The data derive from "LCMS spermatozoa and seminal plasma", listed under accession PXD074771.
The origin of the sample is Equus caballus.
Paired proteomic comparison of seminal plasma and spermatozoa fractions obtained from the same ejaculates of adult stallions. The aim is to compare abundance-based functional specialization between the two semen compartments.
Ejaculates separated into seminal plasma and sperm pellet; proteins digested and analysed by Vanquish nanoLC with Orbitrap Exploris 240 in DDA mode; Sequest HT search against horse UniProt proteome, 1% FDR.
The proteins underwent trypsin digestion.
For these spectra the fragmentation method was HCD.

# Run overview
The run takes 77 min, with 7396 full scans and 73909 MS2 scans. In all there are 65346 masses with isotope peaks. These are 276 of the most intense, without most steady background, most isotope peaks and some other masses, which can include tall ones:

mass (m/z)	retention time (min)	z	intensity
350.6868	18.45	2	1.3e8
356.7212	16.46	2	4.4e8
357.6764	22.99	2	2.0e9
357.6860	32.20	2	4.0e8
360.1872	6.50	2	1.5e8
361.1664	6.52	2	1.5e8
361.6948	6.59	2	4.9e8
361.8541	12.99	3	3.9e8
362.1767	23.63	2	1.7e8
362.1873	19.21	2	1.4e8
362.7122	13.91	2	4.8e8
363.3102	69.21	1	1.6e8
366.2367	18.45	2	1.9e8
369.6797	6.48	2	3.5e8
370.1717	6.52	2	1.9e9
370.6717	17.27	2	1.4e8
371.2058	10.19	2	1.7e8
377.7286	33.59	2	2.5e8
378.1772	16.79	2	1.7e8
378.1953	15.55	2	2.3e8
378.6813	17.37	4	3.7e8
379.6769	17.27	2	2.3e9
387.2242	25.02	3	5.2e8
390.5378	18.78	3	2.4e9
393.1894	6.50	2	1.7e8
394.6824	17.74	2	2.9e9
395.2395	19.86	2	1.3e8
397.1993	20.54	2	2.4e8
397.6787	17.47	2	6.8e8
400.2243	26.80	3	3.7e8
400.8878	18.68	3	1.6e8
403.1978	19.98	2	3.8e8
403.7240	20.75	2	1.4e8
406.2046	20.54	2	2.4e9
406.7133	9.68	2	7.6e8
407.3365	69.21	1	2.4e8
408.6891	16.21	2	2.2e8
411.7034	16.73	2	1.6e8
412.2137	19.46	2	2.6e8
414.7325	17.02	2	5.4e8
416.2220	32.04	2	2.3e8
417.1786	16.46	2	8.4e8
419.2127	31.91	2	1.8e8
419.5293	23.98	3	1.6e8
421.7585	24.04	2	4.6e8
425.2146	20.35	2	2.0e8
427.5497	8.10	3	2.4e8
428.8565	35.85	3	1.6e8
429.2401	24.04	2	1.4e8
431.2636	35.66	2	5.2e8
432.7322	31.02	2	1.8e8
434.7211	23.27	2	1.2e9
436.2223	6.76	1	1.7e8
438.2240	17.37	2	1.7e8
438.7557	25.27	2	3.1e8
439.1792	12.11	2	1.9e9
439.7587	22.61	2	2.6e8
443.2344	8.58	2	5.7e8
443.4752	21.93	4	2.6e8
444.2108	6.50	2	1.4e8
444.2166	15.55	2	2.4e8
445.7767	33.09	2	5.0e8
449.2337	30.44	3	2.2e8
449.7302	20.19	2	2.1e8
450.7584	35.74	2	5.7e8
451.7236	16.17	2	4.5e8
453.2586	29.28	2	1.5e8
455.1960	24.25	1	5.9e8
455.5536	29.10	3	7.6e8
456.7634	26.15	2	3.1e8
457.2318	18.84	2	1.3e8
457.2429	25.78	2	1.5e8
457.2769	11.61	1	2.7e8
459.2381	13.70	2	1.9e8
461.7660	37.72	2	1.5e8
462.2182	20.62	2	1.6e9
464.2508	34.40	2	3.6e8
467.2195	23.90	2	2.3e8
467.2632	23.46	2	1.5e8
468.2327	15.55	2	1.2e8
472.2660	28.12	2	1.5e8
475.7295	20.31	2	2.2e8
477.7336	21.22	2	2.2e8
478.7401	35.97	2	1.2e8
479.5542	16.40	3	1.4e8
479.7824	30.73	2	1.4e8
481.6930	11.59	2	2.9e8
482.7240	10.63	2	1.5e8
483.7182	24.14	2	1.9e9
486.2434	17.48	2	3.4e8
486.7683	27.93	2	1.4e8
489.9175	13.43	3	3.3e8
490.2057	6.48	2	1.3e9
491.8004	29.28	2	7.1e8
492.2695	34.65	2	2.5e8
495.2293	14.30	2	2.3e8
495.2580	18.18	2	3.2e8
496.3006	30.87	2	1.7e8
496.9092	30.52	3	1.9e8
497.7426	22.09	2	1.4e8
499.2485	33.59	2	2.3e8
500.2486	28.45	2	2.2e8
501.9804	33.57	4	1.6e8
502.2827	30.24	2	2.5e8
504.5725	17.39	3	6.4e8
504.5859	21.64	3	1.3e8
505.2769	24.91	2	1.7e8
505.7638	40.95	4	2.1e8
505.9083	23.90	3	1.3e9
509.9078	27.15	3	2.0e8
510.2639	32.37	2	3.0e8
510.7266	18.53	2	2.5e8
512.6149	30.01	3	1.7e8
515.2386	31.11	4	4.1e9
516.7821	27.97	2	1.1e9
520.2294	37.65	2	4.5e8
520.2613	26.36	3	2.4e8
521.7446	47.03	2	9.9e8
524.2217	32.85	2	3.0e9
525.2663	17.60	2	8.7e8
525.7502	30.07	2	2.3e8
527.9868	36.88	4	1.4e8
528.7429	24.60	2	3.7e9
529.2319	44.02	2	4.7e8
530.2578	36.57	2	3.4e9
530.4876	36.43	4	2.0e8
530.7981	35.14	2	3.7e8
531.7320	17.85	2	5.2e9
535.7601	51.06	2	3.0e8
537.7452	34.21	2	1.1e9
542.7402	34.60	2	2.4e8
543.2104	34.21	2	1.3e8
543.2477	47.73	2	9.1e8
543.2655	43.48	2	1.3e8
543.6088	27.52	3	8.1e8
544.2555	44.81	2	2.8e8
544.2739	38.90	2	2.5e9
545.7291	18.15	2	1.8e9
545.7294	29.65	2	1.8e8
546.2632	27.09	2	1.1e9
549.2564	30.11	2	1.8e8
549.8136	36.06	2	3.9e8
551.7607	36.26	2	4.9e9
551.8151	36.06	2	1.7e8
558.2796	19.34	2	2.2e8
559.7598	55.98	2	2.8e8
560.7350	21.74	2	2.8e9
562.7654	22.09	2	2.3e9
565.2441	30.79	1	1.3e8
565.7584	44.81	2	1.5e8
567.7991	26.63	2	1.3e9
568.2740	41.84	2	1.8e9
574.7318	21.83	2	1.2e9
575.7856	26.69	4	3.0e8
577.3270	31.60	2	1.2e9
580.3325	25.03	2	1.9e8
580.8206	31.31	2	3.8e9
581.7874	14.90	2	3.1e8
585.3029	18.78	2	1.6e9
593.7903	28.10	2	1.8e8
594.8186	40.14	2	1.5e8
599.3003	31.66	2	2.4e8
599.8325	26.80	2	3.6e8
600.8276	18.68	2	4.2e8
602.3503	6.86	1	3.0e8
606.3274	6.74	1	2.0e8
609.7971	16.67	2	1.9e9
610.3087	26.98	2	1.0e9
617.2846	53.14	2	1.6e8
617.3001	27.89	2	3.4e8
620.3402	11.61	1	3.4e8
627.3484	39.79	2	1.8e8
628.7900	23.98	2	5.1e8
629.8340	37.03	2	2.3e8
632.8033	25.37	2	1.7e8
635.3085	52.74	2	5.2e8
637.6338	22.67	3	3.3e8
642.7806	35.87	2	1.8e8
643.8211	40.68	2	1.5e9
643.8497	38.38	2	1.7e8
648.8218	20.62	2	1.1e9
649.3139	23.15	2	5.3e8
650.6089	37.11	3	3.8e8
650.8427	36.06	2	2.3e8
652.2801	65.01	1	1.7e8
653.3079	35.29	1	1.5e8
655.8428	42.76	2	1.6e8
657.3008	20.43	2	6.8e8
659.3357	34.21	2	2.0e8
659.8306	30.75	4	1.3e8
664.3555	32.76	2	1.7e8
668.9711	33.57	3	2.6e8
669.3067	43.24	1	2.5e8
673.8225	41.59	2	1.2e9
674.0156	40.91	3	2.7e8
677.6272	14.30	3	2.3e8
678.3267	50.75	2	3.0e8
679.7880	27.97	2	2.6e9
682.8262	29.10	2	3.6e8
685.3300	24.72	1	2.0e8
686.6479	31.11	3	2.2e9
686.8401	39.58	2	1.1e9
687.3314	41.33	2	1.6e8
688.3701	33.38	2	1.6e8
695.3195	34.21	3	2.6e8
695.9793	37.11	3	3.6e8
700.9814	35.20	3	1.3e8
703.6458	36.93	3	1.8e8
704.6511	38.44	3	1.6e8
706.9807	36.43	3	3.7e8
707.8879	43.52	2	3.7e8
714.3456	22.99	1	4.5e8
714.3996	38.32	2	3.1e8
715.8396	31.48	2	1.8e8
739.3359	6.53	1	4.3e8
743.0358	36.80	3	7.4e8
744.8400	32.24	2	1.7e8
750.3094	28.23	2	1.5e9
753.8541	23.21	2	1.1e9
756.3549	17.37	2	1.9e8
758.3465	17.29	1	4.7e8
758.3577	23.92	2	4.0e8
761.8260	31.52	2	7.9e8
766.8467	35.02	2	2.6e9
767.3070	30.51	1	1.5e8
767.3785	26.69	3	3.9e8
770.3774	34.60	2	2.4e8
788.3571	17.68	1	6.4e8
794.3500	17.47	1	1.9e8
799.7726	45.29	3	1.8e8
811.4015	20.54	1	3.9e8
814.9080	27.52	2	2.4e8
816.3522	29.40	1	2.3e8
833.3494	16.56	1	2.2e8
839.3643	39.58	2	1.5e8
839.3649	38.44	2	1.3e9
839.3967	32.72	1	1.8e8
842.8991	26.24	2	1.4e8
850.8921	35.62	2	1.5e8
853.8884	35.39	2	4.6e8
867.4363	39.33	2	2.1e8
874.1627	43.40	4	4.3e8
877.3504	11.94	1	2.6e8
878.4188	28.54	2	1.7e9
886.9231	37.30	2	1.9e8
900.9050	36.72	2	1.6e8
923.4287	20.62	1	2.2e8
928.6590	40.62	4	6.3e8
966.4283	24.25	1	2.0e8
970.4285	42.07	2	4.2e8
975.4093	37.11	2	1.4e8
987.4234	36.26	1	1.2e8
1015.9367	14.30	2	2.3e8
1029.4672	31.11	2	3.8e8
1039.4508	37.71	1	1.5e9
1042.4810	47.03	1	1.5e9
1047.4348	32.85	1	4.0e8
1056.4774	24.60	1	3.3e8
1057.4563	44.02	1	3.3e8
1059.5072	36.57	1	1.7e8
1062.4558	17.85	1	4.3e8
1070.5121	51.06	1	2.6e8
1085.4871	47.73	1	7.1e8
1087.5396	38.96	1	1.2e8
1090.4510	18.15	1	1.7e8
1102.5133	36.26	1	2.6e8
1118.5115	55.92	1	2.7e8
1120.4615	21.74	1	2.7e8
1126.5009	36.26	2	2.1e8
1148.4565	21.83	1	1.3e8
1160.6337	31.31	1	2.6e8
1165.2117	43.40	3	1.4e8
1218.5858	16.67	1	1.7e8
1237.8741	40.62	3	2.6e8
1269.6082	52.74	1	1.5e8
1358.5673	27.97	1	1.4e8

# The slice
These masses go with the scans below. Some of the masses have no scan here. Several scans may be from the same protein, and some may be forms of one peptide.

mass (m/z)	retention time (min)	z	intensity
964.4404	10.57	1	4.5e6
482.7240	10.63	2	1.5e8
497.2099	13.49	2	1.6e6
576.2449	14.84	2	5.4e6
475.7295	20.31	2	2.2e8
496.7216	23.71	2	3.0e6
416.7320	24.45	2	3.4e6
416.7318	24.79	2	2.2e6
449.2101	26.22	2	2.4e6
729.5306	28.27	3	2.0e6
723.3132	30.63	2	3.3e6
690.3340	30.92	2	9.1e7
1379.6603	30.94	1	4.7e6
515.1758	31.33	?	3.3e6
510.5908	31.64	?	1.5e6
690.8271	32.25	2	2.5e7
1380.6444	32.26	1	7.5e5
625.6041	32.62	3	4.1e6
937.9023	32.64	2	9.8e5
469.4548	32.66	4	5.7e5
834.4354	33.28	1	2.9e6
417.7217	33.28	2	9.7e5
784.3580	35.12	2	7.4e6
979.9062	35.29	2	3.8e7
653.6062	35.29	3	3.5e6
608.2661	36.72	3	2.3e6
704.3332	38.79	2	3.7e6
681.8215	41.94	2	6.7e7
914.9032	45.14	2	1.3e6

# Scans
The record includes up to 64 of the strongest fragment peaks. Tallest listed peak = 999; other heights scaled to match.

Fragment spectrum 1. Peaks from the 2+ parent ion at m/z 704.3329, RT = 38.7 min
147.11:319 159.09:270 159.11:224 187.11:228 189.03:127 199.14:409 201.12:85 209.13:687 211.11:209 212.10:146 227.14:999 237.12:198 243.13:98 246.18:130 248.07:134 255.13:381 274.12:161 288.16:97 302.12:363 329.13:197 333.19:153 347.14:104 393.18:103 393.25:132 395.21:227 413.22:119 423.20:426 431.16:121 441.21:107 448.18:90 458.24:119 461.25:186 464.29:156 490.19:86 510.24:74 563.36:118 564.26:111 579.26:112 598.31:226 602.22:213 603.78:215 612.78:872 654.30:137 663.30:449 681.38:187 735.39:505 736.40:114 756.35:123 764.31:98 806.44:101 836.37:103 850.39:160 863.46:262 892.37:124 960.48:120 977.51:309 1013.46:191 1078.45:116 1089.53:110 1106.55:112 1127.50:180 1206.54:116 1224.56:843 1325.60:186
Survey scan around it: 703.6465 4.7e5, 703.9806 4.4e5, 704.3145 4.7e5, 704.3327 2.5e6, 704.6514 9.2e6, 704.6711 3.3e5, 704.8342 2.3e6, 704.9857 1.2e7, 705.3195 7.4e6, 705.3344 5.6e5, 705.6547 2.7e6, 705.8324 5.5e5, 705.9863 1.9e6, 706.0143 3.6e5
Peak identities:
| m/z | ion |
|---|---|
| 302.12 | b2 |
| 147.11 | y1 |
| 977.51 | y10 |
| 863.46 | y9 |
| 395.21 | y8-NH3^2 |
| 602.22 | b5 |
| 274.12 | a2 |
| 464.29 | y4 |
| 393.25 | y3 |
| 246.18 | y2 |
| 189.03 | b1 |
| 431.16 | b3 |
| 960.48 | y10-NH3 |
| 563.36 | y5 |
| 1106.55 | y11 |
| 1089.53 | y11-NH3 |
| 806.44 | y8 |
Likeliest peptide: (fo)-C(cam)LENGAGDVAFVK
Est. probability: 0.90
Not ruled out: n/a

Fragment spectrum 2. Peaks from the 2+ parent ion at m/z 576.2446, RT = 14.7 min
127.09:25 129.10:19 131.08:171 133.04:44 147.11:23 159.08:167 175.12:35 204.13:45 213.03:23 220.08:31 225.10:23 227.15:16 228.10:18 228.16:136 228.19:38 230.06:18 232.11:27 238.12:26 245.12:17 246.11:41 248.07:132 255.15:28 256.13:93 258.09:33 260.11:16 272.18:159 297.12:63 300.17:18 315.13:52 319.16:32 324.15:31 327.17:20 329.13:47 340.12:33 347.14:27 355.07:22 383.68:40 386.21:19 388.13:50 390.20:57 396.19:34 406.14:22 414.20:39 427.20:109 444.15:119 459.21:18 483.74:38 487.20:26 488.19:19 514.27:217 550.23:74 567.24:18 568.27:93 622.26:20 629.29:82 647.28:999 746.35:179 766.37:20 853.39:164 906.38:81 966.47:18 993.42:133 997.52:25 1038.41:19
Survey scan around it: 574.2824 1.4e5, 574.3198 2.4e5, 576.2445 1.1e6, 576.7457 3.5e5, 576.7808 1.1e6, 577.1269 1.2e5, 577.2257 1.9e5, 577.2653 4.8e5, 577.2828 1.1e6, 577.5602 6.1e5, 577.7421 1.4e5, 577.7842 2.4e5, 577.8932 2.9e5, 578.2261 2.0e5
Peak identities:
| m/z | ion |
|---|---|
| 647.28 | y6 |
| 746.35 | y7 |
| 131.08 | a2 |
| 159.08 | b2 |
| 993.42 | y9 |
| 248.07 | internal-SC(cam) |
| 444.15 | internal-PC(cam)AD |
| 906.38 | y8 |
| 550.23 | y5 |
| 390.20 | y4 |
| 388.13 | b4-H2O |
| 329.13 | internal-PC(cam)A |
| 204.13 | y2 |
| 133.04 | immonium C(cam) |
| 246.11 | b3 |
| 258.09 | internal-PC(cam) |
| 319.16 | y3 |
| 220.08 | internal-SC(cam)-CO |
| 324.15 | y6^2 |
| 232.11 | internal-C(cam)V-CO |
| 347.14 | internal-SC(cam)V |
| 487.20 | b5-H2O |
| 147.11 | y1 |
| 406.14 | b4 |
| 129.10 | y1-H2O |
| 230.06 | internal-SC(cam)-H2O |
| 228.10 | b3-H2O |
| 567.24 | precursor-H2O^2 |
| 260.11 | internal-C(cam)V |
Likeliest peptide: SASC(cam)VPC(cam)ADGK
Est. probability: 0.99
Not ruled out: n/a

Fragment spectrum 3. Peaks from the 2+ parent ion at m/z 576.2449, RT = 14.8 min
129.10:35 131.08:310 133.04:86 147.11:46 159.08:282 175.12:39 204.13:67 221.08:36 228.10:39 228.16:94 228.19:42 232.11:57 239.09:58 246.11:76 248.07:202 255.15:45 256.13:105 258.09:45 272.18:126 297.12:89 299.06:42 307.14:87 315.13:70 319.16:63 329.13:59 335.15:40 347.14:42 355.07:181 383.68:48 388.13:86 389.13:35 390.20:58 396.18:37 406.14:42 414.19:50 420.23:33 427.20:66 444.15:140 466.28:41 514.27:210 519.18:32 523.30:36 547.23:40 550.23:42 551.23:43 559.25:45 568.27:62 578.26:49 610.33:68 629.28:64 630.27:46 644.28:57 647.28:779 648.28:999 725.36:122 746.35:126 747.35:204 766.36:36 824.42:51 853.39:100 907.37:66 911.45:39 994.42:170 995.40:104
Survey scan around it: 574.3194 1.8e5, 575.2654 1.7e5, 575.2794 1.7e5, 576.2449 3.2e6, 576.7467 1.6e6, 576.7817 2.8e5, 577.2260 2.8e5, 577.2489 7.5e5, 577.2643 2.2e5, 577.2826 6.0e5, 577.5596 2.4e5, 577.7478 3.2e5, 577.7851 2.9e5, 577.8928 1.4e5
Same precursor as scan 2 and at about the same time. Shared peaks include scan 2's b4, y1, y2, y3, y4, y5, y6 and y7.
Peak identities:
| m/z | ion |
|---|---|
| 647.28 | y6 |
| 131.08 | a2 |
| 159.08 | b2 |
| 444.15 | internal-PC(cam)AD |
| 746.35 | y7 |
| 388.13 | b4-H2O |
| 133.04 | immonium C(cam) |
| 246.11 | b3 |
| 204.13 | y2 |
| 629.28 | y6-H2O |
| 319.16 | y3 |
| 329.13 | internal-PC(cam)A |
| 390.20 | y4 |
| 147.11 | y1 |
| 550.23 | y5 |
| 406.14 | b4 |
| 347.14 | internal-SC(cam)V |
| 228.10 | b3-H2O |
| 129.10 | y1-H2O |
Likeliest peptide: SASC(cam)VPC(cam)ADGK
Est. probability: 0.99
Not ruled out: n/a

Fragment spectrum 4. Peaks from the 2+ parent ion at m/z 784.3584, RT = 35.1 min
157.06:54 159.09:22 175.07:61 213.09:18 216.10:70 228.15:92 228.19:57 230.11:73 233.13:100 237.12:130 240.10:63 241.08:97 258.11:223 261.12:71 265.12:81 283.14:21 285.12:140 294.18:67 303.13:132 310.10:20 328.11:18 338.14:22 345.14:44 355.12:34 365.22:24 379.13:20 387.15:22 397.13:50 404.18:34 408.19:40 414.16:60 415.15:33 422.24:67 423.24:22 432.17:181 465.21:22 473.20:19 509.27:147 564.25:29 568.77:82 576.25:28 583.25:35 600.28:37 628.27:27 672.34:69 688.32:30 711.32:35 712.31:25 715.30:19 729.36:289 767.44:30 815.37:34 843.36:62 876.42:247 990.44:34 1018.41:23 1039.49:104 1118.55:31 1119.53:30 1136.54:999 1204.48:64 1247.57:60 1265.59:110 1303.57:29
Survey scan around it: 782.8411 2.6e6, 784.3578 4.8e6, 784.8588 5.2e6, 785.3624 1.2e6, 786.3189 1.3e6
Peak identities:
| m/z | ion |
|---|---|
| 1136.54 | y10 |
| 729.36 | y7 |
| 876.42 | y8 |
| 258.11 | internal-QE |
| 432.17 | b4 |
| 509.27 | y5 |
| 285.12 | b3-H2O |
| 303.13 | b3 |
| 1265.59 | y11 |
| 1039.49 | y9 |
| 233.13 | internal-PY-CO |
| 568.77 | y10^2 |
| 230.11 | internal-QE-CO |
| 261.12 | internal-PY |
| 216.10 | internal-SQ |
| 672.34 | y6 |
| 422.24 | y4 |
| 294.18 | y2 |
| 240.10 | internal-QE-H2O |
| 175.07 | b2 |
| 414.16 | b4-H2O |
| 1247.57 | y11-H2O |
| 157.06 | b2-H2O |
| 345.14 | internal-SQE |
| 408.19 | internal-PYF |
| 404.18 | a4 |
| 688.32 | y12-H2O^2 |
| 628.27 | internal-PYFGY |
| 365.22 | y3 |
| 465.21 | internal-PYFG |
Likeliest peptide: SSQEPYFGYSGAFK
Est. probability: 0.99
Not ruled out: n/a

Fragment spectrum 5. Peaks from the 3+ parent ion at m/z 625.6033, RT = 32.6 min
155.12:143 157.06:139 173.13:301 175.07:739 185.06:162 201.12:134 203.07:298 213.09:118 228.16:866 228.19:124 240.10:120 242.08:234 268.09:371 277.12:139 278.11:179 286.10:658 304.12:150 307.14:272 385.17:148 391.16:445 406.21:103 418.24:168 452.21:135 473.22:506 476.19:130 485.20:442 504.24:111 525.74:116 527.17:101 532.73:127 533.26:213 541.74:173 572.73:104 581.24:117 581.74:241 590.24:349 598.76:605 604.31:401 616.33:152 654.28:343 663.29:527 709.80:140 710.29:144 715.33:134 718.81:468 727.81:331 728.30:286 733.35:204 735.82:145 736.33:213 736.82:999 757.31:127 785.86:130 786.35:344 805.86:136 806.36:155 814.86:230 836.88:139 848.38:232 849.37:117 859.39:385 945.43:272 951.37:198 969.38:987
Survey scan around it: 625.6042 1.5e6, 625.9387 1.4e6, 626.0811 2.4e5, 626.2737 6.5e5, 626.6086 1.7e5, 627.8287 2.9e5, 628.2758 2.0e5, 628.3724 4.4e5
Peak identities:
| m/z | ion |
|---|---|
| 736.82 | y12^2 |
| 969.38 | y8 |
| 175.07 | a2 |
| 286.10 | b3-H2O |
| 598.76 | y10^2 |
| 663.29 | y11^2 |
| 391.16 | internal-FEN |
| 485.20 | y8^2 |
| 604.31 | y5 |
| 590.24 | y10-NH3^2 |
| 786.35 | y13^2 |
| 654.28 | y11-H2O^2 |
| 727.81 | y12-H2O^2 |
| 173.13 | internal-TV-CO |
| 203.07 | b2 |
| 728.30 | y12-NH3^2 |
| 533.26 | y4 |
| 733.35 | y6 |
| 951.37 | y8-H2O |
| 541.74 | y9^2 |
| 418.24 | y3 |
| 185.06 | b2-H2O |
| 304.12 | b3 |
| 385.17 | b4-H2O |
| 277.12 | internal-FE |
| 836.88 | y14^2 |
| 715.33 | y6-H2O |
| 201.12 | internal-TV |
| 476.19 | y8-H2O^2 |
| 532.73 | y9-H2O^2 |
| 504.24 | internal-FENL |
Likeliest peptide: DSTVFENLPDEADRDK with an aluminium ion in place of three protons (+23.958 Da) (unlocalised)
Est. probability: 0.90
Not ruled out: n/a

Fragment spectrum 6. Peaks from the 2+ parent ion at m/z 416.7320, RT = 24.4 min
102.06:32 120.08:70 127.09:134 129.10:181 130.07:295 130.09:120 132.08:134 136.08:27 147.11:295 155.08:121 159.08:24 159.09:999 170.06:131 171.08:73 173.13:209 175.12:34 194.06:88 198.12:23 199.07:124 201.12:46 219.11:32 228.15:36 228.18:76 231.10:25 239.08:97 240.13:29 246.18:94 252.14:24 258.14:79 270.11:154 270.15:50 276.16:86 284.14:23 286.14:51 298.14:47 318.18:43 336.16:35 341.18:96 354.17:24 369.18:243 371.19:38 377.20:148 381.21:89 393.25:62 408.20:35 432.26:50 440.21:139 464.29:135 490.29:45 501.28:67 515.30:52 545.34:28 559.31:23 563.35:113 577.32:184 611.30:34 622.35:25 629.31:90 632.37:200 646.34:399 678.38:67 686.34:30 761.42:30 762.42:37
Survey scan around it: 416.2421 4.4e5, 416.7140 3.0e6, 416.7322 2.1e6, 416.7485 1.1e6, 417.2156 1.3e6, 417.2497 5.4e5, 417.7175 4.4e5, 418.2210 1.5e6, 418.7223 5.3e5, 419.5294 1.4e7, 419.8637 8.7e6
Peak identities: -
Likeliest peptide: unassigned

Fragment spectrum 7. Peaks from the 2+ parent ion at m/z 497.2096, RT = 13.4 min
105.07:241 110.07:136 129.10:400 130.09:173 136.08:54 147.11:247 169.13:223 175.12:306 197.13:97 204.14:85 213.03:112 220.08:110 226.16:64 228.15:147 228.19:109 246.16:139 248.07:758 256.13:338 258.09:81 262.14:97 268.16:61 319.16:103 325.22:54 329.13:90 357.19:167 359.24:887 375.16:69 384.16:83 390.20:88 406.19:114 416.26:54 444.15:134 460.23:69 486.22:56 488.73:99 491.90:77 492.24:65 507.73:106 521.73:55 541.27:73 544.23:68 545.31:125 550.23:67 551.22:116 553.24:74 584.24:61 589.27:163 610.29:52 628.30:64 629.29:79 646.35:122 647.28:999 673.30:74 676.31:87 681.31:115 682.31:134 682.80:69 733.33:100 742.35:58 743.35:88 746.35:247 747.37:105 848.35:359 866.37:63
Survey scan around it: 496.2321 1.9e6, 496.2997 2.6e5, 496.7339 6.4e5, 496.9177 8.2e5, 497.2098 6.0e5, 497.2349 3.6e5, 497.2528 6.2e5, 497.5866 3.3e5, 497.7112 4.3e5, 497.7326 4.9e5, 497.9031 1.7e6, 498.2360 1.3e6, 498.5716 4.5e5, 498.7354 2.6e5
Relative to scan 2, this peptide measures about 158.07 Da lighter. The peaks in common include that scan's y1, y2, y3, y4, y5, y6 and y7. Moved by the same mass: scan 2's b4 to 248.07 (b2 here).
Peak identities:
| m/z | ion |
|---|---|
| 647.28 | y6 |
| 248.07 | b2 |
| 129.10 | y1-H2O |
| 147.11 | y1 |
| 746.35 | y7 |
| 130.09 | y1-NH3 |
| 444.15 | internal-PC(cam)AD |
| 220.08 | a2 |
| 319.16 | y3 |
| 329.13 | b3-H2O |
| 390.20 | y4 |
| 204.14 | y2 |
| 550.23 | y5 |
Likeliest peptide: SC(cam)VPC(cam)ADGK
Est. probability: 0.99
Not ruled out: n/a

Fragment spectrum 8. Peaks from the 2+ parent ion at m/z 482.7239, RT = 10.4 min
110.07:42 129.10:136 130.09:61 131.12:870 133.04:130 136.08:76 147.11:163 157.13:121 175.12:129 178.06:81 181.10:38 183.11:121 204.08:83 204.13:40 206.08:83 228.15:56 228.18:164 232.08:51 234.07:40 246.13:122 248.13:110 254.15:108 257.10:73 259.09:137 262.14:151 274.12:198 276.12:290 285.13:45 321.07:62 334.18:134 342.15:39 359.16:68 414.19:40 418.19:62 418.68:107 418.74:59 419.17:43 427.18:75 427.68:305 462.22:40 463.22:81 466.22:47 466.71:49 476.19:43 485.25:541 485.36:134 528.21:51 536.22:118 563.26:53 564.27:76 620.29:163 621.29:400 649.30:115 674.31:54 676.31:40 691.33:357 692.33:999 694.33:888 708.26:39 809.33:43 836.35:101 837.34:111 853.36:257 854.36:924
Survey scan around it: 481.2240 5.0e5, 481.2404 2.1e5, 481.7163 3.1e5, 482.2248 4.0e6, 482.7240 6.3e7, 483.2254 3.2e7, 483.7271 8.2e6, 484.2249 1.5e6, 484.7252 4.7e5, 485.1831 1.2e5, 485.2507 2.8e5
Peak identities:
| m/z | ion |
|---|---|
| 691.33 | y7 |
| 274.12 | b2 |
| 620.29 | y6 |
| 147.11 | y1 |
| 262.14 | y2 |
| 129.10 | y1-H2O |
| 133.04 | immonium C(cam) |
| 246.13 | a2 |
| 130.09 | y1-NH3 |
| 563.26 | y5 |
| 462.22 | y4 |
Likeliest peptide: LC(cam)AGTEADK
Est. probability: 0.90
Not ruled out: n/a

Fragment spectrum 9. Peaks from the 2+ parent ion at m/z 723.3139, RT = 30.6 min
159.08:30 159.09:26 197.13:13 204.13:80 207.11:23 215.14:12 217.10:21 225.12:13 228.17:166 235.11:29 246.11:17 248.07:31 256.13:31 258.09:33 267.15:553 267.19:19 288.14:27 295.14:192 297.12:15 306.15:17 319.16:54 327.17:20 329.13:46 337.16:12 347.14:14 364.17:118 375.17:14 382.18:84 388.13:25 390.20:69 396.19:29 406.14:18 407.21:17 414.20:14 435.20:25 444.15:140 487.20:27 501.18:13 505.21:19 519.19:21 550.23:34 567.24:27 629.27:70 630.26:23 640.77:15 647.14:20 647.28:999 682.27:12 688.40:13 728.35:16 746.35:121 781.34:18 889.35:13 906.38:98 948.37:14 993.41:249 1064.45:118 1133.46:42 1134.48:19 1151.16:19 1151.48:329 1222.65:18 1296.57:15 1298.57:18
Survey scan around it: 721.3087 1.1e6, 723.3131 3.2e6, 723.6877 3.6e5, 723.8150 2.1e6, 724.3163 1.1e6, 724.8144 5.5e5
Against scan 3, this peptide measures about 294.14 Da heavier. Shared peaks include that scan's y2, y3, y4, y5, y6 and y7.
Peak identities:
| m/z | ion |
|---|---|
| 647.28 | y6 |
| 267.15 | a2 |
| 1151.48 | y11 |
| 993.41 | y9 |
| 295.14 | b2 |
| 444.15 | internal-PC(cam)AD |
| 746.35 | y7 |
| 364.17 | b3-H2O |
| 1064.45 | y10 |
| 906.38 | y8 |
| 382.18 | b3 |
| 204.13 | y2 |
| 629.27 | y6-H2O |
| 390.20 | y4 |
| 319.16 | y3 |
| 329.13 | internal-PC(cam)A |
| 1133.46 | y11-H2O |
| 550.23 | y5 |
| 258.09 | internal-PC(cam) |
| 248.07 | internal-SC(cam) |
| 159.08 | internal-SA |
| 235.11 | internal-FS |
| 567.24 | y11-H2O^2 |
| 288.14 | internal-FSA-H2O |
| 435.20 | b4-H2O |
| 207.11 | internal-FS-CO |
| 217.10 | internal-FS-H2O |
| 406.14 | internal-SASC(cam) |
| 781.34 | b7-H2O |
| 306.15 | internal-FSA |
| 246.11 | internal-SAS |
| 728.35 | y7-H2O |
| 640.77 | y12-H2O^2 |
| 347.14 | internal-SC(cam)V |
| 889.35 | y8-NH3 |
| 501.18 | internal-PC(cam)ADG |
| 197.13 | internal-VP |
Likeliest peptide: FFSASC(cam)VPC(cam)ADGK
Est. probability: 0.99
Not ruled out: n/a

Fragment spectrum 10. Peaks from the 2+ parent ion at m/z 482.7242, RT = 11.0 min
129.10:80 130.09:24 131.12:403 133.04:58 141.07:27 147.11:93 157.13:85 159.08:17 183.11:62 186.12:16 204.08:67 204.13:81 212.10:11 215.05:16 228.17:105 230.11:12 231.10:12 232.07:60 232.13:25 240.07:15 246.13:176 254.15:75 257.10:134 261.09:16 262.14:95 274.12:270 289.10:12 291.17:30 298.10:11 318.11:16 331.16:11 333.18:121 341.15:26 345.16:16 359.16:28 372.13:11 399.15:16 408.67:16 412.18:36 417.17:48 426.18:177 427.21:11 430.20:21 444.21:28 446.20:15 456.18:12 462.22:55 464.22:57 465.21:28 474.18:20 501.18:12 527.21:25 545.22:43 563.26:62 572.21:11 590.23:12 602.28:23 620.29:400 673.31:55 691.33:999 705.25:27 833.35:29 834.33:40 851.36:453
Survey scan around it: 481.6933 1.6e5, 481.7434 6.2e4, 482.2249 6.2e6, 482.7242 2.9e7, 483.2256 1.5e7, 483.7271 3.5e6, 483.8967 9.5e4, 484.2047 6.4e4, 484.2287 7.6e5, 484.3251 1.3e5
Same precursor as scan 8. The peaks in common include scan 8's b2, y1, y2, y4, y5, y6 and y7.
Peak identities:
| m/z | ion |
|---|---|
| 691.33 | y7 |
| 851.36 | y8 |
| 620.29 | y6 |
| 274.12 | b2 |
| 426.18 | y8^2 |
| 246.13 | a2 |
| 333.18 | y3 |
| 262.14 | y2 |
| 147.11 | y1 |
| 129.10 | y1-H2O |
| 204.08 | internal-C(cam)A-CO |
| 563.26 | y5 |
| 232.07 | internal-C(cam)A |
| 133.04 | immonium C(cam) |
| 462.22 | y4 |
| 673.31 | y7-H2O |
| 834.33 | y8-NH3 |
| 833.35 | y8-H2O |
| 444.21 | y4-H2O |
| 359.16 | internal-AGTE |
| 141.07 | internal-GT-H2O |
| 130.09 | y1-NH3 |
| 602.28 | y6-H2O |
| 159.08 | internal-GT |
| 345.16 | b3 |
| 230.11 | internal-AGT |
| 231.10 | internal-TE |
| 289.10 | internal-C(cam)AG |
| 212.10 | internal-AGT-H2O |
Likeliest peptide: LC(cam)AGTEADK
Est. probability: 0.99
Not ruled out: n/a

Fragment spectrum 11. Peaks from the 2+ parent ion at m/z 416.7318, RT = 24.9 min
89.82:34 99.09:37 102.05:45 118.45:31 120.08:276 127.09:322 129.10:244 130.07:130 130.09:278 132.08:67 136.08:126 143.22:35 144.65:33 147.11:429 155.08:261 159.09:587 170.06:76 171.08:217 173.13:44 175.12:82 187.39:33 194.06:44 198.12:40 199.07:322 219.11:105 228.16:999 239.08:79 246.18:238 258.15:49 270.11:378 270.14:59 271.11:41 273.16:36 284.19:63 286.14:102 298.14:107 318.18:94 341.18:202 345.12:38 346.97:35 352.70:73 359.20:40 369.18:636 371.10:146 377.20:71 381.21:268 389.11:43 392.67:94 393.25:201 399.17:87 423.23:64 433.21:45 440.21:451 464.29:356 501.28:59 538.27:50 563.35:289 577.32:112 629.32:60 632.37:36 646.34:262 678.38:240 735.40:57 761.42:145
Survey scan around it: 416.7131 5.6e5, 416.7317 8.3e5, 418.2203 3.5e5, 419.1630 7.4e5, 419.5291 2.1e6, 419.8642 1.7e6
Relative to scan 1, the neutral mass is about 575.20 Da lighter. Shared peaks include that scan's y1, y2, y3, y4 and y5.
Peak identities:
| m/z | ion |
|---|---|
| 369.18 | b4 |
| 440.21 | b5 |
| 147.11 | y1 |
| 270.11 | b3 |
| 464.29 | y4 |
| 127.09 | a2 |
| 563.35 | y5 |
| 130.09 | y1-NH3 |
| 120.08 | immonium F |
| 155.08 | b2 |
| 129.10 | y1-H2O |
| 678.38 | y6 |
| 246.18 | y2 |
| 341.18 | a4 |
| 393.25 | y3 |
| 219.11 | internal-AF |
| 286.14 | internal-DVA |
| 318.18 | internal-VAF |
| 735.40 | y7 |
| 433.21 | internal-DVAF |
| 359.20 | y7-H2O^2 |
Likeliest peptide: (+26)-AGDVAFVK
Est. probability: 0.90
Not ruled out: n/a

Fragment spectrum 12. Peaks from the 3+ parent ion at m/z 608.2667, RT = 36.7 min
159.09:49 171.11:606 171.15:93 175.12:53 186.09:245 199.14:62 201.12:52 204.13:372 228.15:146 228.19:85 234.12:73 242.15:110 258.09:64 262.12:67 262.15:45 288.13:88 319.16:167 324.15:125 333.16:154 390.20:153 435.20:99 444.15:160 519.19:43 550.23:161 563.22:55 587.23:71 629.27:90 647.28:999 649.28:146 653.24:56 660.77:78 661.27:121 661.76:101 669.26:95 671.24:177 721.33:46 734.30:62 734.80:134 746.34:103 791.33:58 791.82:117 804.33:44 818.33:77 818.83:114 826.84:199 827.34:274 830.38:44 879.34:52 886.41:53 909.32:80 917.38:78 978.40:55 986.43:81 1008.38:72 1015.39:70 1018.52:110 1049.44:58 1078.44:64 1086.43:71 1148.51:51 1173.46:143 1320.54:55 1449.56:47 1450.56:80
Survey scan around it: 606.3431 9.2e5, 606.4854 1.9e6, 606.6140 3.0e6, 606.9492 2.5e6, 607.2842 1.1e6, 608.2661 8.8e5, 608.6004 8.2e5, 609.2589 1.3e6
Peak identities: -
Likeliest peptide: unassigned

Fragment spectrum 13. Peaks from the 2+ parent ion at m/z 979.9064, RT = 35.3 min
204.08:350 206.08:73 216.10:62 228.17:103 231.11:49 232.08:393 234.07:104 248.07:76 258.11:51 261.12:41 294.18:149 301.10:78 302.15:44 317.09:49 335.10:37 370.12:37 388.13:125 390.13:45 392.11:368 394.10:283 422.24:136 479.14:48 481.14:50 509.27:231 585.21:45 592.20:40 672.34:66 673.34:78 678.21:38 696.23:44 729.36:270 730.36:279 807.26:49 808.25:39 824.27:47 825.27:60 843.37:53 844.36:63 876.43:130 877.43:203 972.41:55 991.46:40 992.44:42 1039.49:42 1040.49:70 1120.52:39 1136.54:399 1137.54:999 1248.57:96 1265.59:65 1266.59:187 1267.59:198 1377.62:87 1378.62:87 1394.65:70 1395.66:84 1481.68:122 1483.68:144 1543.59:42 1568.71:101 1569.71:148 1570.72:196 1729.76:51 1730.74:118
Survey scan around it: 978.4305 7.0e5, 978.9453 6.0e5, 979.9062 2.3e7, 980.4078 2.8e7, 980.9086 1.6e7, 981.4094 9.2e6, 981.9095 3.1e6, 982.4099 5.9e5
Relative to scan 4, this peptide measures about 391.10 Da heavier. Recurring here: that scan's y4, y5, y6, y7, y8, y9, y10 and y11.
Peak identities:
| m/z | ion |
|---|---|
| 1136.54 | y10 |
| 232.08 | b2 |
| 392.11 | b3 |
| 204.08 | a2 |
| 729.36 | y7 |
| 509.27 | y5 |
| 294.18 | y2 |
| 422.24 | y4 |
| 876.43 | y8 |
| 672.34 | y6 |
| 1265.59 | y11 |
| 216.10 | internal-SGA |
| 317.09 | internal-C(cam)SS-H2O |
| 479.14 | b4 |
| 1039.49 | y9 |
| 335.10 | internal-C(cam)SS |
Likeliest peptide: C(cam)AC(cam)SSQEPYFGYSGAFK
Est. probability: 0.99
Not ruled out: n/a

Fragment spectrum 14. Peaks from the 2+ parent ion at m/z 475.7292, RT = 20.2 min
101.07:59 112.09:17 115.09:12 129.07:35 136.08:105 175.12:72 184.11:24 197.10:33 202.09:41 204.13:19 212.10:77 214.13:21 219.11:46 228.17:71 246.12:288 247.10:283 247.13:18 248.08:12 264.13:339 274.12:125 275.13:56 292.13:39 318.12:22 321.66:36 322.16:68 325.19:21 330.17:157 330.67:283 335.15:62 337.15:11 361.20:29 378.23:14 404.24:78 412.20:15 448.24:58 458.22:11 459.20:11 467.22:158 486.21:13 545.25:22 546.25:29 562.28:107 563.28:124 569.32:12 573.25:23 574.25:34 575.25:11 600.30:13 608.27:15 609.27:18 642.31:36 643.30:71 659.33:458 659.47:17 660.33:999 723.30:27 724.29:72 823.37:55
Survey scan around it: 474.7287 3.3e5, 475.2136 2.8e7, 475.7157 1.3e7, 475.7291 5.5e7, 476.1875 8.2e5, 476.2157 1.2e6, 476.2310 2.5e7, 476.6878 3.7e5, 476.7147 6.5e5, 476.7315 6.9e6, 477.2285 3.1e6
Peak identities:
| m/z | ion |
|---|---|
| 659.33 | y5 |
| 264.13 | a2 |
| 330.17 | y5^2 |
| 274.12 | b2-H2O |
| 562.28 | y4 |
| 136.08 | immonium Y |
| 175.12 | y1 |
| 335.15 | y2 |
| 101.07 | a1 |
| 448.24 | y3 |
| 292.13 | b2 |
| 321.66 | y5-NH3^2 |
| 318.12 | y2-NH3 |
| 545.25 | y4-NH3 |
| 325.19 | internal-PNL |
| 112.09 | immonium R-NH3 |
Likeliest peptide: QYPNLC(cam)R
Est. probability: 0.99
Not ruled out: n/a

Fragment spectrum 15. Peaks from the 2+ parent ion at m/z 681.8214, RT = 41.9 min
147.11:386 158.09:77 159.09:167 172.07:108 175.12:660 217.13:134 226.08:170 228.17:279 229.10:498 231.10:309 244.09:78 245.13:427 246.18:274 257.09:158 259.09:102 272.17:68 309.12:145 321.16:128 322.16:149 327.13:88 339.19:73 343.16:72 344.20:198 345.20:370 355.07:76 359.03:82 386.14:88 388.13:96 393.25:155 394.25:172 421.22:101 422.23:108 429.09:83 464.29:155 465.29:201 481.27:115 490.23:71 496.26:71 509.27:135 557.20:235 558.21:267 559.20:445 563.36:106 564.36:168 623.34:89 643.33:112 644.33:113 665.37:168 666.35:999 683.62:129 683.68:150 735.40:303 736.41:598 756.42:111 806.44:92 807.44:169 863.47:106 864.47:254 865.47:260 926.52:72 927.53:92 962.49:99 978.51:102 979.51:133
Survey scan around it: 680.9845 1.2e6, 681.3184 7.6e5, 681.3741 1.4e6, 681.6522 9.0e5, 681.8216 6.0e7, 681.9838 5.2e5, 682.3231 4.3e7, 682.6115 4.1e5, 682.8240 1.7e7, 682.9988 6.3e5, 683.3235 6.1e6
Relative to scan 1, this peptide measures about 45.02 Da lighter. The peaks in common include that scan's y1, y2, y3, y4, y8 and y9. Shifted by that mass: that scan's b2 to 257.09, b3 to 386.14, b5 to 557.20.
Peak identities:
| m/z | ion |
|---|---|
| 229.10 | a2 |
| 147.11 | y1 |
| 735.40 | y7 |
| 228.17 | y2-H2O |
| 246.18 | y2 |
| 557.20 | b5 |
| 257.09 | b2 |
| 464.29 | y4 |
| 393.25 | y3 |
| 863.47 | y9 |
| 806.44 | y8 |
| 386.14 | b3 |
| 343.16 | internal-AGDV |
Likeliest peptide: C(pyrocam)LENGAGDVAFVK
Est. probability: 0.75
Not ruled out: none of these, 0.25

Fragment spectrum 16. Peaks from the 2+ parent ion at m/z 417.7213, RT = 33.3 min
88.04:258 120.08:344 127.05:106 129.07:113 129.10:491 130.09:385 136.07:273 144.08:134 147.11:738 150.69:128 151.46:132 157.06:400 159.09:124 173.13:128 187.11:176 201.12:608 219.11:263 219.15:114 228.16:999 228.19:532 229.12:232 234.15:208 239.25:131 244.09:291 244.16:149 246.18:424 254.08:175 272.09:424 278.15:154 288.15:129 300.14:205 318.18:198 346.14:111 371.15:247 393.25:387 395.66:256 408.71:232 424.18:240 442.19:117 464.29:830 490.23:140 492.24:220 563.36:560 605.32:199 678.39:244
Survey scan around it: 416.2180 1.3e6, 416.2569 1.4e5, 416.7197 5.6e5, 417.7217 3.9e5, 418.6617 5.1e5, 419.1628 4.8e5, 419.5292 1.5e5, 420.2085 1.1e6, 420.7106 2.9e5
Relative to scan 1, this peptide measures about 573.22 Da lighter. The peaks in common include scan 1's y1, y2, y3, y4 and y5.
Peak identities:
| m/z | ion |
|---|---|
| 464.29 | y4 |
| 147.11 | y1 |
| 563.36 | y5 |
| 129.10 | y1-H2O |
| 246.18 | y2 |
| 272.09 | b3 |
| 157.06 | b2 |
| 393.25 | y3 |
| 130.09 | y1-NH3 |
| 120.08 | immonium F |
| 244.09 | a3 |
| 219.11 | internal-AF |
| 88.04 | immonium D |
| 371.15 | b4 |
| 678.39 | y6 |
| 424.18 | b5-H2O |
| 408.71 | precursor-H2O^2 |
| 318.18 | internal-VAF |
| 254.08 | b3-H2O |
| 442.19 | b5 |
| 129.07 | a2 |
Likeliest peptide: (fo)-AGDVAFVK
Est. probability: 0.85
Not ruled out: none of these, 0.15

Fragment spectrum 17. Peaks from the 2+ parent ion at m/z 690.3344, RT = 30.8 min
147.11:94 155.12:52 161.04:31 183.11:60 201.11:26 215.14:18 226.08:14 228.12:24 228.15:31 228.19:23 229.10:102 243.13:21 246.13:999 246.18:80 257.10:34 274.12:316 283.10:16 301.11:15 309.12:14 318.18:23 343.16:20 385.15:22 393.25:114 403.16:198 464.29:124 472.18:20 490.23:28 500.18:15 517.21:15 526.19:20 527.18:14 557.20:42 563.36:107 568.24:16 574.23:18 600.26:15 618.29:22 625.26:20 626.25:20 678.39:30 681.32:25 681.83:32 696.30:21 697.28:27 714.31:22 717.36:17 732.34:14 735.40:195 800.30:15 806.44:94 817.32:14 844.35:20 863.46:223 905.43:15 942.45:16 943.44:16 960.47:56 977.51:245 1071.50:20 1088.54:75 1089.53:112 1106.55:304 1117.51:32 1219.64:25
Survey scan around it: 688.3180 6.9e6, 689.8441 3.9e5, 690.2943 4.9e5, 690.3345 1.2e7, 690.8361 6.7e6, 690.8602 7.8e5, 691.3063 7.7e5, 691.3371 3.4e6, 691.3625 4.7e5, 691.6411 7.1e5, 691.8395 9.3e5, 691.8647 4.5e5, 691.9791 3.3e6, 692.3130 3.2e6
Relative to scan 1, this peptide measures about 28.00 Da lighter. The peaks in common include that scan's y2, y3, y4, y5, y8, y9, y10 and y11. Shifted by that mass: that scan's b2 to 274.12, b3 to 403.16, b5 to 574.23.
Peak identities:
| m/z | ion |
|---|---|
| 246.13 | a2 |
| 274.12 | b2 |
| 1106.55 | y11 |
| 977.51 | y10 |
| 863.46 | y9 |
| 403.16 | b3 |
| 735.40 | y7 |
| 464.29 | y4 |
| 393.25 | y3 |
| 1089.53 | y11-NH3 |
| 563.36 | y5 |
| 147.11 | y1 |
| 806.44 | y8 |
| 246.18 | y2 |
| 1088.54 | y11-H2O |
| 960.47 | y10-NH3 |
| 557.20 | b5-NH3 |
| 681.83 | precursor-NH3^2 |
| 678.39 | y6 |
| 681.32 | precursor-H2O^2 |
| 1219.64 | y12 |
| 318.18 | internal-VAF |
| 385.15 | b3-H2O |
| 243.13 | internal-LE |
| 343.16 | internal-AGDV |
| 574.23 | b5 |
| 215.14 | internal-LE-CO |
| 283.10 | internal-ENG-H2O |
| 517.21 | b4 |
| 500.18 | b4-NH3 |
| 301.11 | internal-ENG |
| 817.32 | b8 |
Likeliest peptide: C(cam)LENGAGDVAFVK
Est. probability: 0.99
Not ruled out: n/a

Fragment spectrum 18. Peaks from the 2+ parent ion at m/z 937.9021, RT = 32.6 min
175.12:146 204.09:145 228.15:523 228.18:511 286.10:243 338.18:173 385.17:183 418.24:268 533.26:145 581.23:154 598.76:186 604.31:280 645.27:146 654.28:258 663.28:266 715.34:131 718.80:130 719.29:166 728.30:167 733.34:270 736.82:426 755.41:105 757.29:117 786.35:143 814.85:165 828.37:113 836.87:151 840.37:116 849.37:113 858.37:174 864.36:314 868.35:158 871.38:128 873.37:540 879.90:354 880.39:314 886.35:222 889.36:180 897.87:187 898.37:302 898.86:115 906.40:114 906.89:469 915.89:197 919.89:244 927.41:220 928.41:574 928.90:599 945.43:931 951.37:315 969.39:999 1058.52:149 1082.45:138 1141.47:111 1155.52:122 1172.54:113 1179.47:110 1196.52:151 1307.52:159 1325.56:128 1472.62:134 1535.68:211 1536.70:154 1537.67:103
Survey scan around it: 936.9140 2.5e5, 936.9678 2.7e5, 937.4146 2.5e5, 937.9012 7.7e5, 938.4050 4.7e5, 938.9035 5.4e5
Peak identities: -
Likeliest peptide: no reliable match

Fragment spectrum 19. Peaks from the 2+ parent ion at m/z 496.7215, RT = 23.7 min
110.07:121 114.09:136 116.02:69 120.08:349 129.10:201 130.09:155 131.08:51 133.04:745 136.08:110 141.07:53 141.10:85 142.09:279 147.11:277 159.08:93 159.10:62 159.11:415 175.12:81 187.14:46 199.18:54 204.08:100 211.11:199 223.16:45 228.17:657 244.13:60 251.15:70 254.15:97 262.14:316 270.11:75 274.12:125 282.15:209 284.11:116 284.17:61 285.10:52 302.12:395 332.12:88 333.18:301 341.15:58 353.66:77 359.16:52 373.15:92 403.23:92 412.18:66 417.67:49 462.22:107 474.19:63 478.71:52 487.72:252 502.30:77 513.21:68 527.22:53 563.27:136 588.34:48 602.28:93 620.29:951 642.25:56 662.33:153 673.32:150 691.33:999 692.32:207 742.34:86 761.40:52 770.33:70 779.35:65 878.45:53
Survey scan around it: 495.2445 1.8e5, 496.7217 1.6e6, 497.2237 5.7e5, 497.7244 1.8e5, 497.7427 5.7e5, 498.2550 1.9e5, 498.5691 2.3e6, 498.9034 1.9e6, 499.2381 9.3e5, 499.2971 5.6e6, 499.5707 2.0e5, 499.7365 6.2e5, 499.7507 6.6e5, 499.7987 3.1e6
Against scan 10, this peptide measures about 27.99 Da heavier. The peaks in common include that scan's y1, y2, y3, y4, y5, y6 and y7. Moved by the same mass: that scan's b2 to 302.12, b3 to 373.15.
Peak identities:
| m/z | ion |
|---|---|
| 691.33 | y7 |
| 620.29 | y6 |
| 133.04 | immonium C(cam) |
| 302.12 | b2 |
| 262.14 | y2 |
| 333.18 | y3 |
| 142.09 | b1 |
| 147.11 | y1 |
| 487.72 | precursor-H2O^2 |
| 129.10 | y1-H2O |
| 130.09 | y1-NH3 |
| 673.32 | y7-H2O |
| 114.09 | a1 |
| 563.27 | y5 |
| 274.12 | a2 |
| 284.11 | b2-H2O |
| 462.22 | y4 |
| 159.08 | internal-GT |
| 602.28 | y6-H2O |
| 373.15 | b3 |
| 513.21 | b5-H2O |
| 244.13 | y2-H2O |
| 141.07 | internal-GT-H2O |
| 359.16 | internal-AGTE |
| 131.08 | internal-GT-CO |
| 417.67 | y8-NH3^2 |
Likeliest peptide: (fo)-LC(cam)AGTEADK
Est. probability: 0.90
Not ruled out: n/a

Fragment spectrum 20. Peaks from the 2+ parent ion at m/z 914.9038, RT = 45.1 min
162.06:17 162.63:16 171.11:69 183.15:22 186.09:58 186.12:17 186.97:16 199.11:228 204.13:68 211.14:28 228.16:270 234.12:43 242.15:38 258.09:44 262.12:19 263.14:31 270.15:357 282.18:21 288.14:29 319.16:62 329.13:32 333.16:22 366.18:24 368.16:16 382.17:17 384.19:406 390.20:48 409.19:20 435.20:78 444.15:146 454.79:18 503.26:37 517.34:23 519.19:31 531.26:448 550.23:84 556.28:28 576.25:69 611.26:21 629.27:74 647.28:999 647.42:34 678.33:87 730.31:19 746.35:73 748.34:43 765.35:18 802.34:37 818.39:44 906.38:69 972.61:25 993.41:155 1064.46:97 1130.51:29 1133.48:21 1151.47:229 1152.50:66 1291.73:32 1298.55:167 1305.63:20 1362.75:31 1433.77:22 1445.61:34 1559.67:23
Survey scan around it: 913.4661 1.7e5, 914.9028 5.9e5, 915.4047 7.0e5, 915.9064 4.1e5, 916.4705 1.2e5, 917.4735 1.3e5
Relative to scan 9, the neutral mass is about 383.18 Da heavier. Shared peaks include scan 9's y4, y5, y6, y7, y8, y9, y10 and y11. Shifted by that mass: that scan's b2 to 678.33 (b6 here), b3 to 765.35 (b7 here).
Peak identities:
| m/z | ion |
|---|---|
| 647.28 | y6 |
| 531.26 | b5 |
| 384.19 | b4 |
| 270.15 | b3 |
| 1151.47 | y11 |
| 199.11 | b2 |
| 1298.55 | y12 |
| 993.41 | y9 |
| 444.15 | internal-PC(cam)AD |
| 1064.46 | y10 |
| 678.33 | b6 |
| 550.23 | y5 |
| 629.27 | y6-H2O |
| 746.35 | y7 |
| 906.38 | y8 |
| 576.25 | y11^2 |
| 171.11 | a2 |
| 204.13 | y2 |
| 319.16 | y3 |
| 186.09 | internal-AN |
| 390.20 | y4 |
| 818.39 | b8-H2O |
| 258.09 | internal-PC(cam) |
| 234.12 | internal-NF-CO |
| 748.34 | b7-NH3 |
| 242.15 | a3 |
| 503.26 | a5 |
| 1445.61 | y13 |
| 329.13 | internal-PC(cam)A |
| 366.18 | b4-H2O |
| 1559.67 | y14 |
| 333.16 | internal-ANF |
| 1133.48 | y11-H2O |
| 409.19 | internal-NFF |
| 262.12 | internal-NF |
| 765.35 | b7 |
| 186.12 | y2-H2O |
Likeliest peptide: (fo)-AVANFFSASC(cam)VPC(cam)ADGK
Est. probability: 0.90
Not ruled out: n/a

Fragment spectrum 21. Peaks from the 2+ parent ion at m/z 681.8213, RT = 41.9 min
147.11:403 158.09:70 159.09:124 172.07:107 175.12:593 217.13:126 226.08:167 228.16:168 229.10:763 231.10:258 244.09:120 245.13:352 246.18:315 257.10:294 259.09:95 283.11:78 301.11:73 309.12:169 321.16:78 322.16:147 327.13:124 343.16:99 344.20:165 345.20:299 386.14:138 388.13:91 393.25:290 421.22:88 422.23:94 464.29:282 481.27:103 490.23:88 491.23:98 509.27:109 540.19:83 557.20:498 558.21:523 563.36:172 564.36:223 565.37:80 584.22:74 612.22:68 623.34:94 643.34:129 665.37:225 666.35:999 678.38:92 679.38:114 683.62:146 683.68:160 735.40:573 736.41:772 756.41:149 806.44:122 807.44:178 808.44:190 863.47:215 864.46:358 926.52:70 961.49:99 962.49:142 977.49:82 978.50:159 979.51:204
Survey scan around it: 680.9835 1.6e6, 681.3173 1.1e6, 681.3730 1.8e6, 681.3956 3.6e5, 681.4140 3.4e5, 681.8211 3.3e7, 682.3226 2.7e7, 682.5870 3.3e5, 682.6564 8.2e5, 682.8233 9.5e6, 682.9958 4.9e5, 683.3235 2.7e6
Peak identities: -
Likeliest peptide: unidentified

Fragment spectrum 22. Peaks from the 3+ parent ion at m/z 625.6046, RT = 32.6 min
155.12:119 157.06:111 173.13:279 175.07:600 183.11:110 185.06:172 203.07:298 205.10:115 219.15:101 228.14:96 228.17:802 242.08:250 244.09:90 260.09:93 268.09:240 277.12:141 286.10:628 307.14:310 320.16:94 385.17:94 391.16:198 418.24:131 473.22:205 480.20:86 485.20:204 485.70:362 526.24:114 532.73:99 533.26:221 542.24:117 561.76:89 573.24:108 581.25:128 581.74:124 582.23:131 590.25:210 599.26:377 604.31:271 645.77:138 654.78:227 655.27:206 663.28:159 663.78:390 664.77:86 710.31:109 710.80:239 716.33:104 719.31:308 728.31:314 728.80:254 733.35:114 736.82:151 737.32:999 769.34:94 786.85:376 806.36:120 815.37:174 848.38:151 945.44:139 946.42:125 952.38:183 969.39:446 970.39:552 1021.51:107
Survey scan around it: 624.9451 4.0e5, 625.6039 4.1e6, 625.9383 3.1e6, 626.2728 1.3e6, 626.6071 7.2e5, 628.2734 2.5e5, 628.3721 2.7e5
The same precursor as scan 5 and at about the same time. Shared peaks include that scan's y3, y4, y5, y6, y8, y8^2, y11^2 and y12^2.
Peak identities:
| m/z | ion |
|---|---|
| 286.10 | b3-H2O |
| 175.07 | a2 |
| 969.39 | y8 |
| 728.31 | y12-NH3^2 |
| 203.07 | b2 |
| 604.31 | y5 |
| 654.78 | y11-NH3^2 |
| 533.26 | y4 |
| 590.25 | y10-NH3^2 |
| 485.20 | y8^2 |
| 391.16 | internal-FEN |
| 185.06 | b2-H2O |
| 663.28 | y11^2 |
| 736.82 | y12^2 |
| 418.24 | y3 |
| 733.35 | y6 |
| 716.33 | y6-NH3 |
| 532.73 | y9-H2O^2 |
| 385.17 | b4-H2O |
Likeliest peptide: DSTVFENLPDEADRDK with an aluminium ion in place of three protons (+23.958 Da); the site is not settled
Est. probability: 0.90
Not ruled out: n/a

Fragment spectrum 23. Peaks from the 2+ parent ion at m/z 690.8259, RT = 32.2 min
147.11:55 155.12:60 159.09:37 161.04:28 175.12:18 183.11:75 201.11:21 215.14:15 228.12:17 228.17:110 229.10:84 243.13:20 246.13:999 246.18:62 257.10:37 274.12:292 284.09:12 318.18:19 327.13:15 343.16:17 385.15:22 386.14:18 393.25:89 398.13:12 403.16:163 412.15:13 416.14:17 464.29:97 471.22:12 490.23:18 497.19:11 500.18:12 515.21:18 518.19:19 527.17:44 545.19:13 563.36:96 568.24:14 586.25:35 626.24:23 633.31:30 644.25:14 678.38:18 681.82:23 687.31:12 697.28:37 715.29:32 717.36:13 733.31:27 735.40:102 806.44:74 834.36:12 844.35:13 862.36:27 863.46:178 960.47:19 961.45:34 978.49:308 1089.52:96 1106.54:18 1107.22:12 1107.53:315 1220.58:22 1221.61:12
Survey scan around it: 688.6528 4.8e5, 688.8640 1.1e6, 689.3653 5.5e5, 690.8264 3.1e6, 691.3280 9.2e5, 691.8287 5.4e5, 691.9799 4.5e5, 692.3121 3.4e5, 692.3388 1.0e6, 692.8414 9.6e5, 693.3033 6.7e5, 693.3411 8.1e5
Relative to scan 17, the neutral mass is about 0.98 Da heavier. Recurring here: scan 17's y2, y3, y4, y5, y6, y7, y8 and y9. Shifted by that mass: that scan's b4 to 518.19, y10 to 978.49, y11 to 1107.53.
Peak identities:
| m/z | ion |
|---|---|
| 246.13 | a2 |
| 1107.53 | y11 |
| 978.49 | y10 |
| 274.12 | b2 |
| 863.46 | y9 |
| 403.16 | b3 |
| 228.17 | y2-H2O |
| 735.40 | y7 |
| 464.29 | y4 |
| 1089.52 | y11-H2O |
| 563.36 | y5 |
| 393.25 | y3 |
| 806.44 | y8 |
| 246.18 | y2 |
| 147.11 | y1 |
| 681.82 | precursor-H2O^2 |
| 385.15 | b3-H2O |
| 243.13 | internal-LE |
| 318.18 | internal-VAF |
| 518.19 | b4 |
| 678.38 | y6 |
| 343.16 | internal-AGDV |
| 215.14 | internal-LE-CO |
| 500.18 | b4-H2O |
Likeliest peptide: C(cam)LEN(deam)GAGDVAFVK
Est. probability: 0.99
Not ruled out: n/a

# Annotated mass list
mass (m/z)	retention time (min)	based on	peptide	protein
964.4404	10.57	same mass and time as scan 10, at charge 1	LC(cam)AGTEADK	LTF
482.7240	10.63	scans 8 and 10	LC(cam)AGTEADK	LTF
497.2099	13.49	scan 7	SC(cam)VPC(cam)ADGK	LTF
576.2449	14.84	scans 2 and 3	SASC(cam)VPC(cam)ADGK	LTF
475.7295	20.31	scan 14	QYPNLC(cam)R	LTF
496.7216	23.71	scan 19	(fo)-LC(cam)AGTEADK	LTF
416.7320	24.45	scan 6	not assigned	-
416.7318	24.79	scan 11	(+26)-AGDVAFVK	LTF (or a close relative)
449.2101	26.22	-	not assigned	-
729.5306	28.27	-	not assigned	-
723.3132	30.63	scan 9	FFSASC(cam)VPC(cam)ADGK	LTF
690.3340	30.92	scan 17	C(cam)LENGAGDVAFVK	LTF
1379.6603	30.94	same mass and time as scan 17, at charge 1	C(cam)LENGAGDVAFVK	LTF
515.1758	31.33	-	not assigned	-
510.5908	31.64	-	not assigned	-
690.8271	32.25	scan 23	C(cam)LEN(deam)GAGDVAFVK	LTF
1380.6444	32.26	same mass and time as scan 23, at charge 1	C(cam)LEN(deam)GAGDVAFVK	LTF
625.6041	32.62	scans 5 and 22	DSTVFENLPDEADRDK and an aluminium ion in place of three protons (+23.958 Da), position not fixed by the fragments	LTF
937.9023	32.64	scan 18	not assigned	-
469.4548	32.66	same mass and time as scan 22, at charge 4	DSTVFENLPDEADRDK, carrying an aluminium ion in place of three protons (+23.958 Da) at an undetermined site	LTF
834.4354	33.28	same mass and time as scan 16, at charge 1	(fo)-AGDVAFVK	LTF (or a close relative)
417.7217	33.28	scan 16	(fo)-AGDVAFVK	LTF (or a close relative)
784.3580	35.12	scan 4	SSQEPYFGYSGAFK	LTF
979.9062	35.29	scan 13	C(cam)AC(cam)SSQEPYFGYSGAFK	LTF
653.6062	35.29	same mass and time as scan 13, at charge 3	C(cam)AC(cam)SSQEPYFGYSGAFK	LTF
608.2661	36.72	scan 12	not assigned	-
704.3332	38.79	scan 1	(fo)-C(cam)LENGAGDVAFVK	LTF
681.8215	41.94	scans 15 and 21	C(pyrocam)LENGAGDVAFVK (uncertain)	LTF, if the peptide is right
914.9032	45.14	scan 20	(fo)-AVANFFSASC(cam)VPC(cam)ADGK	LTF

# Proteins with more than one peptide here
- Scans 1, 2, 3, 4, 5, 7, 8, 9, 10, 11, 13, 14, 16, 17, 19, 20, 22 and 23: 11 peptides of Lactotransferrin (LTF, O77811). These scans cover residues 154-232 of its 695 residues. 1 of the peptides could also come from a close relative. Scan 15 may belong here too.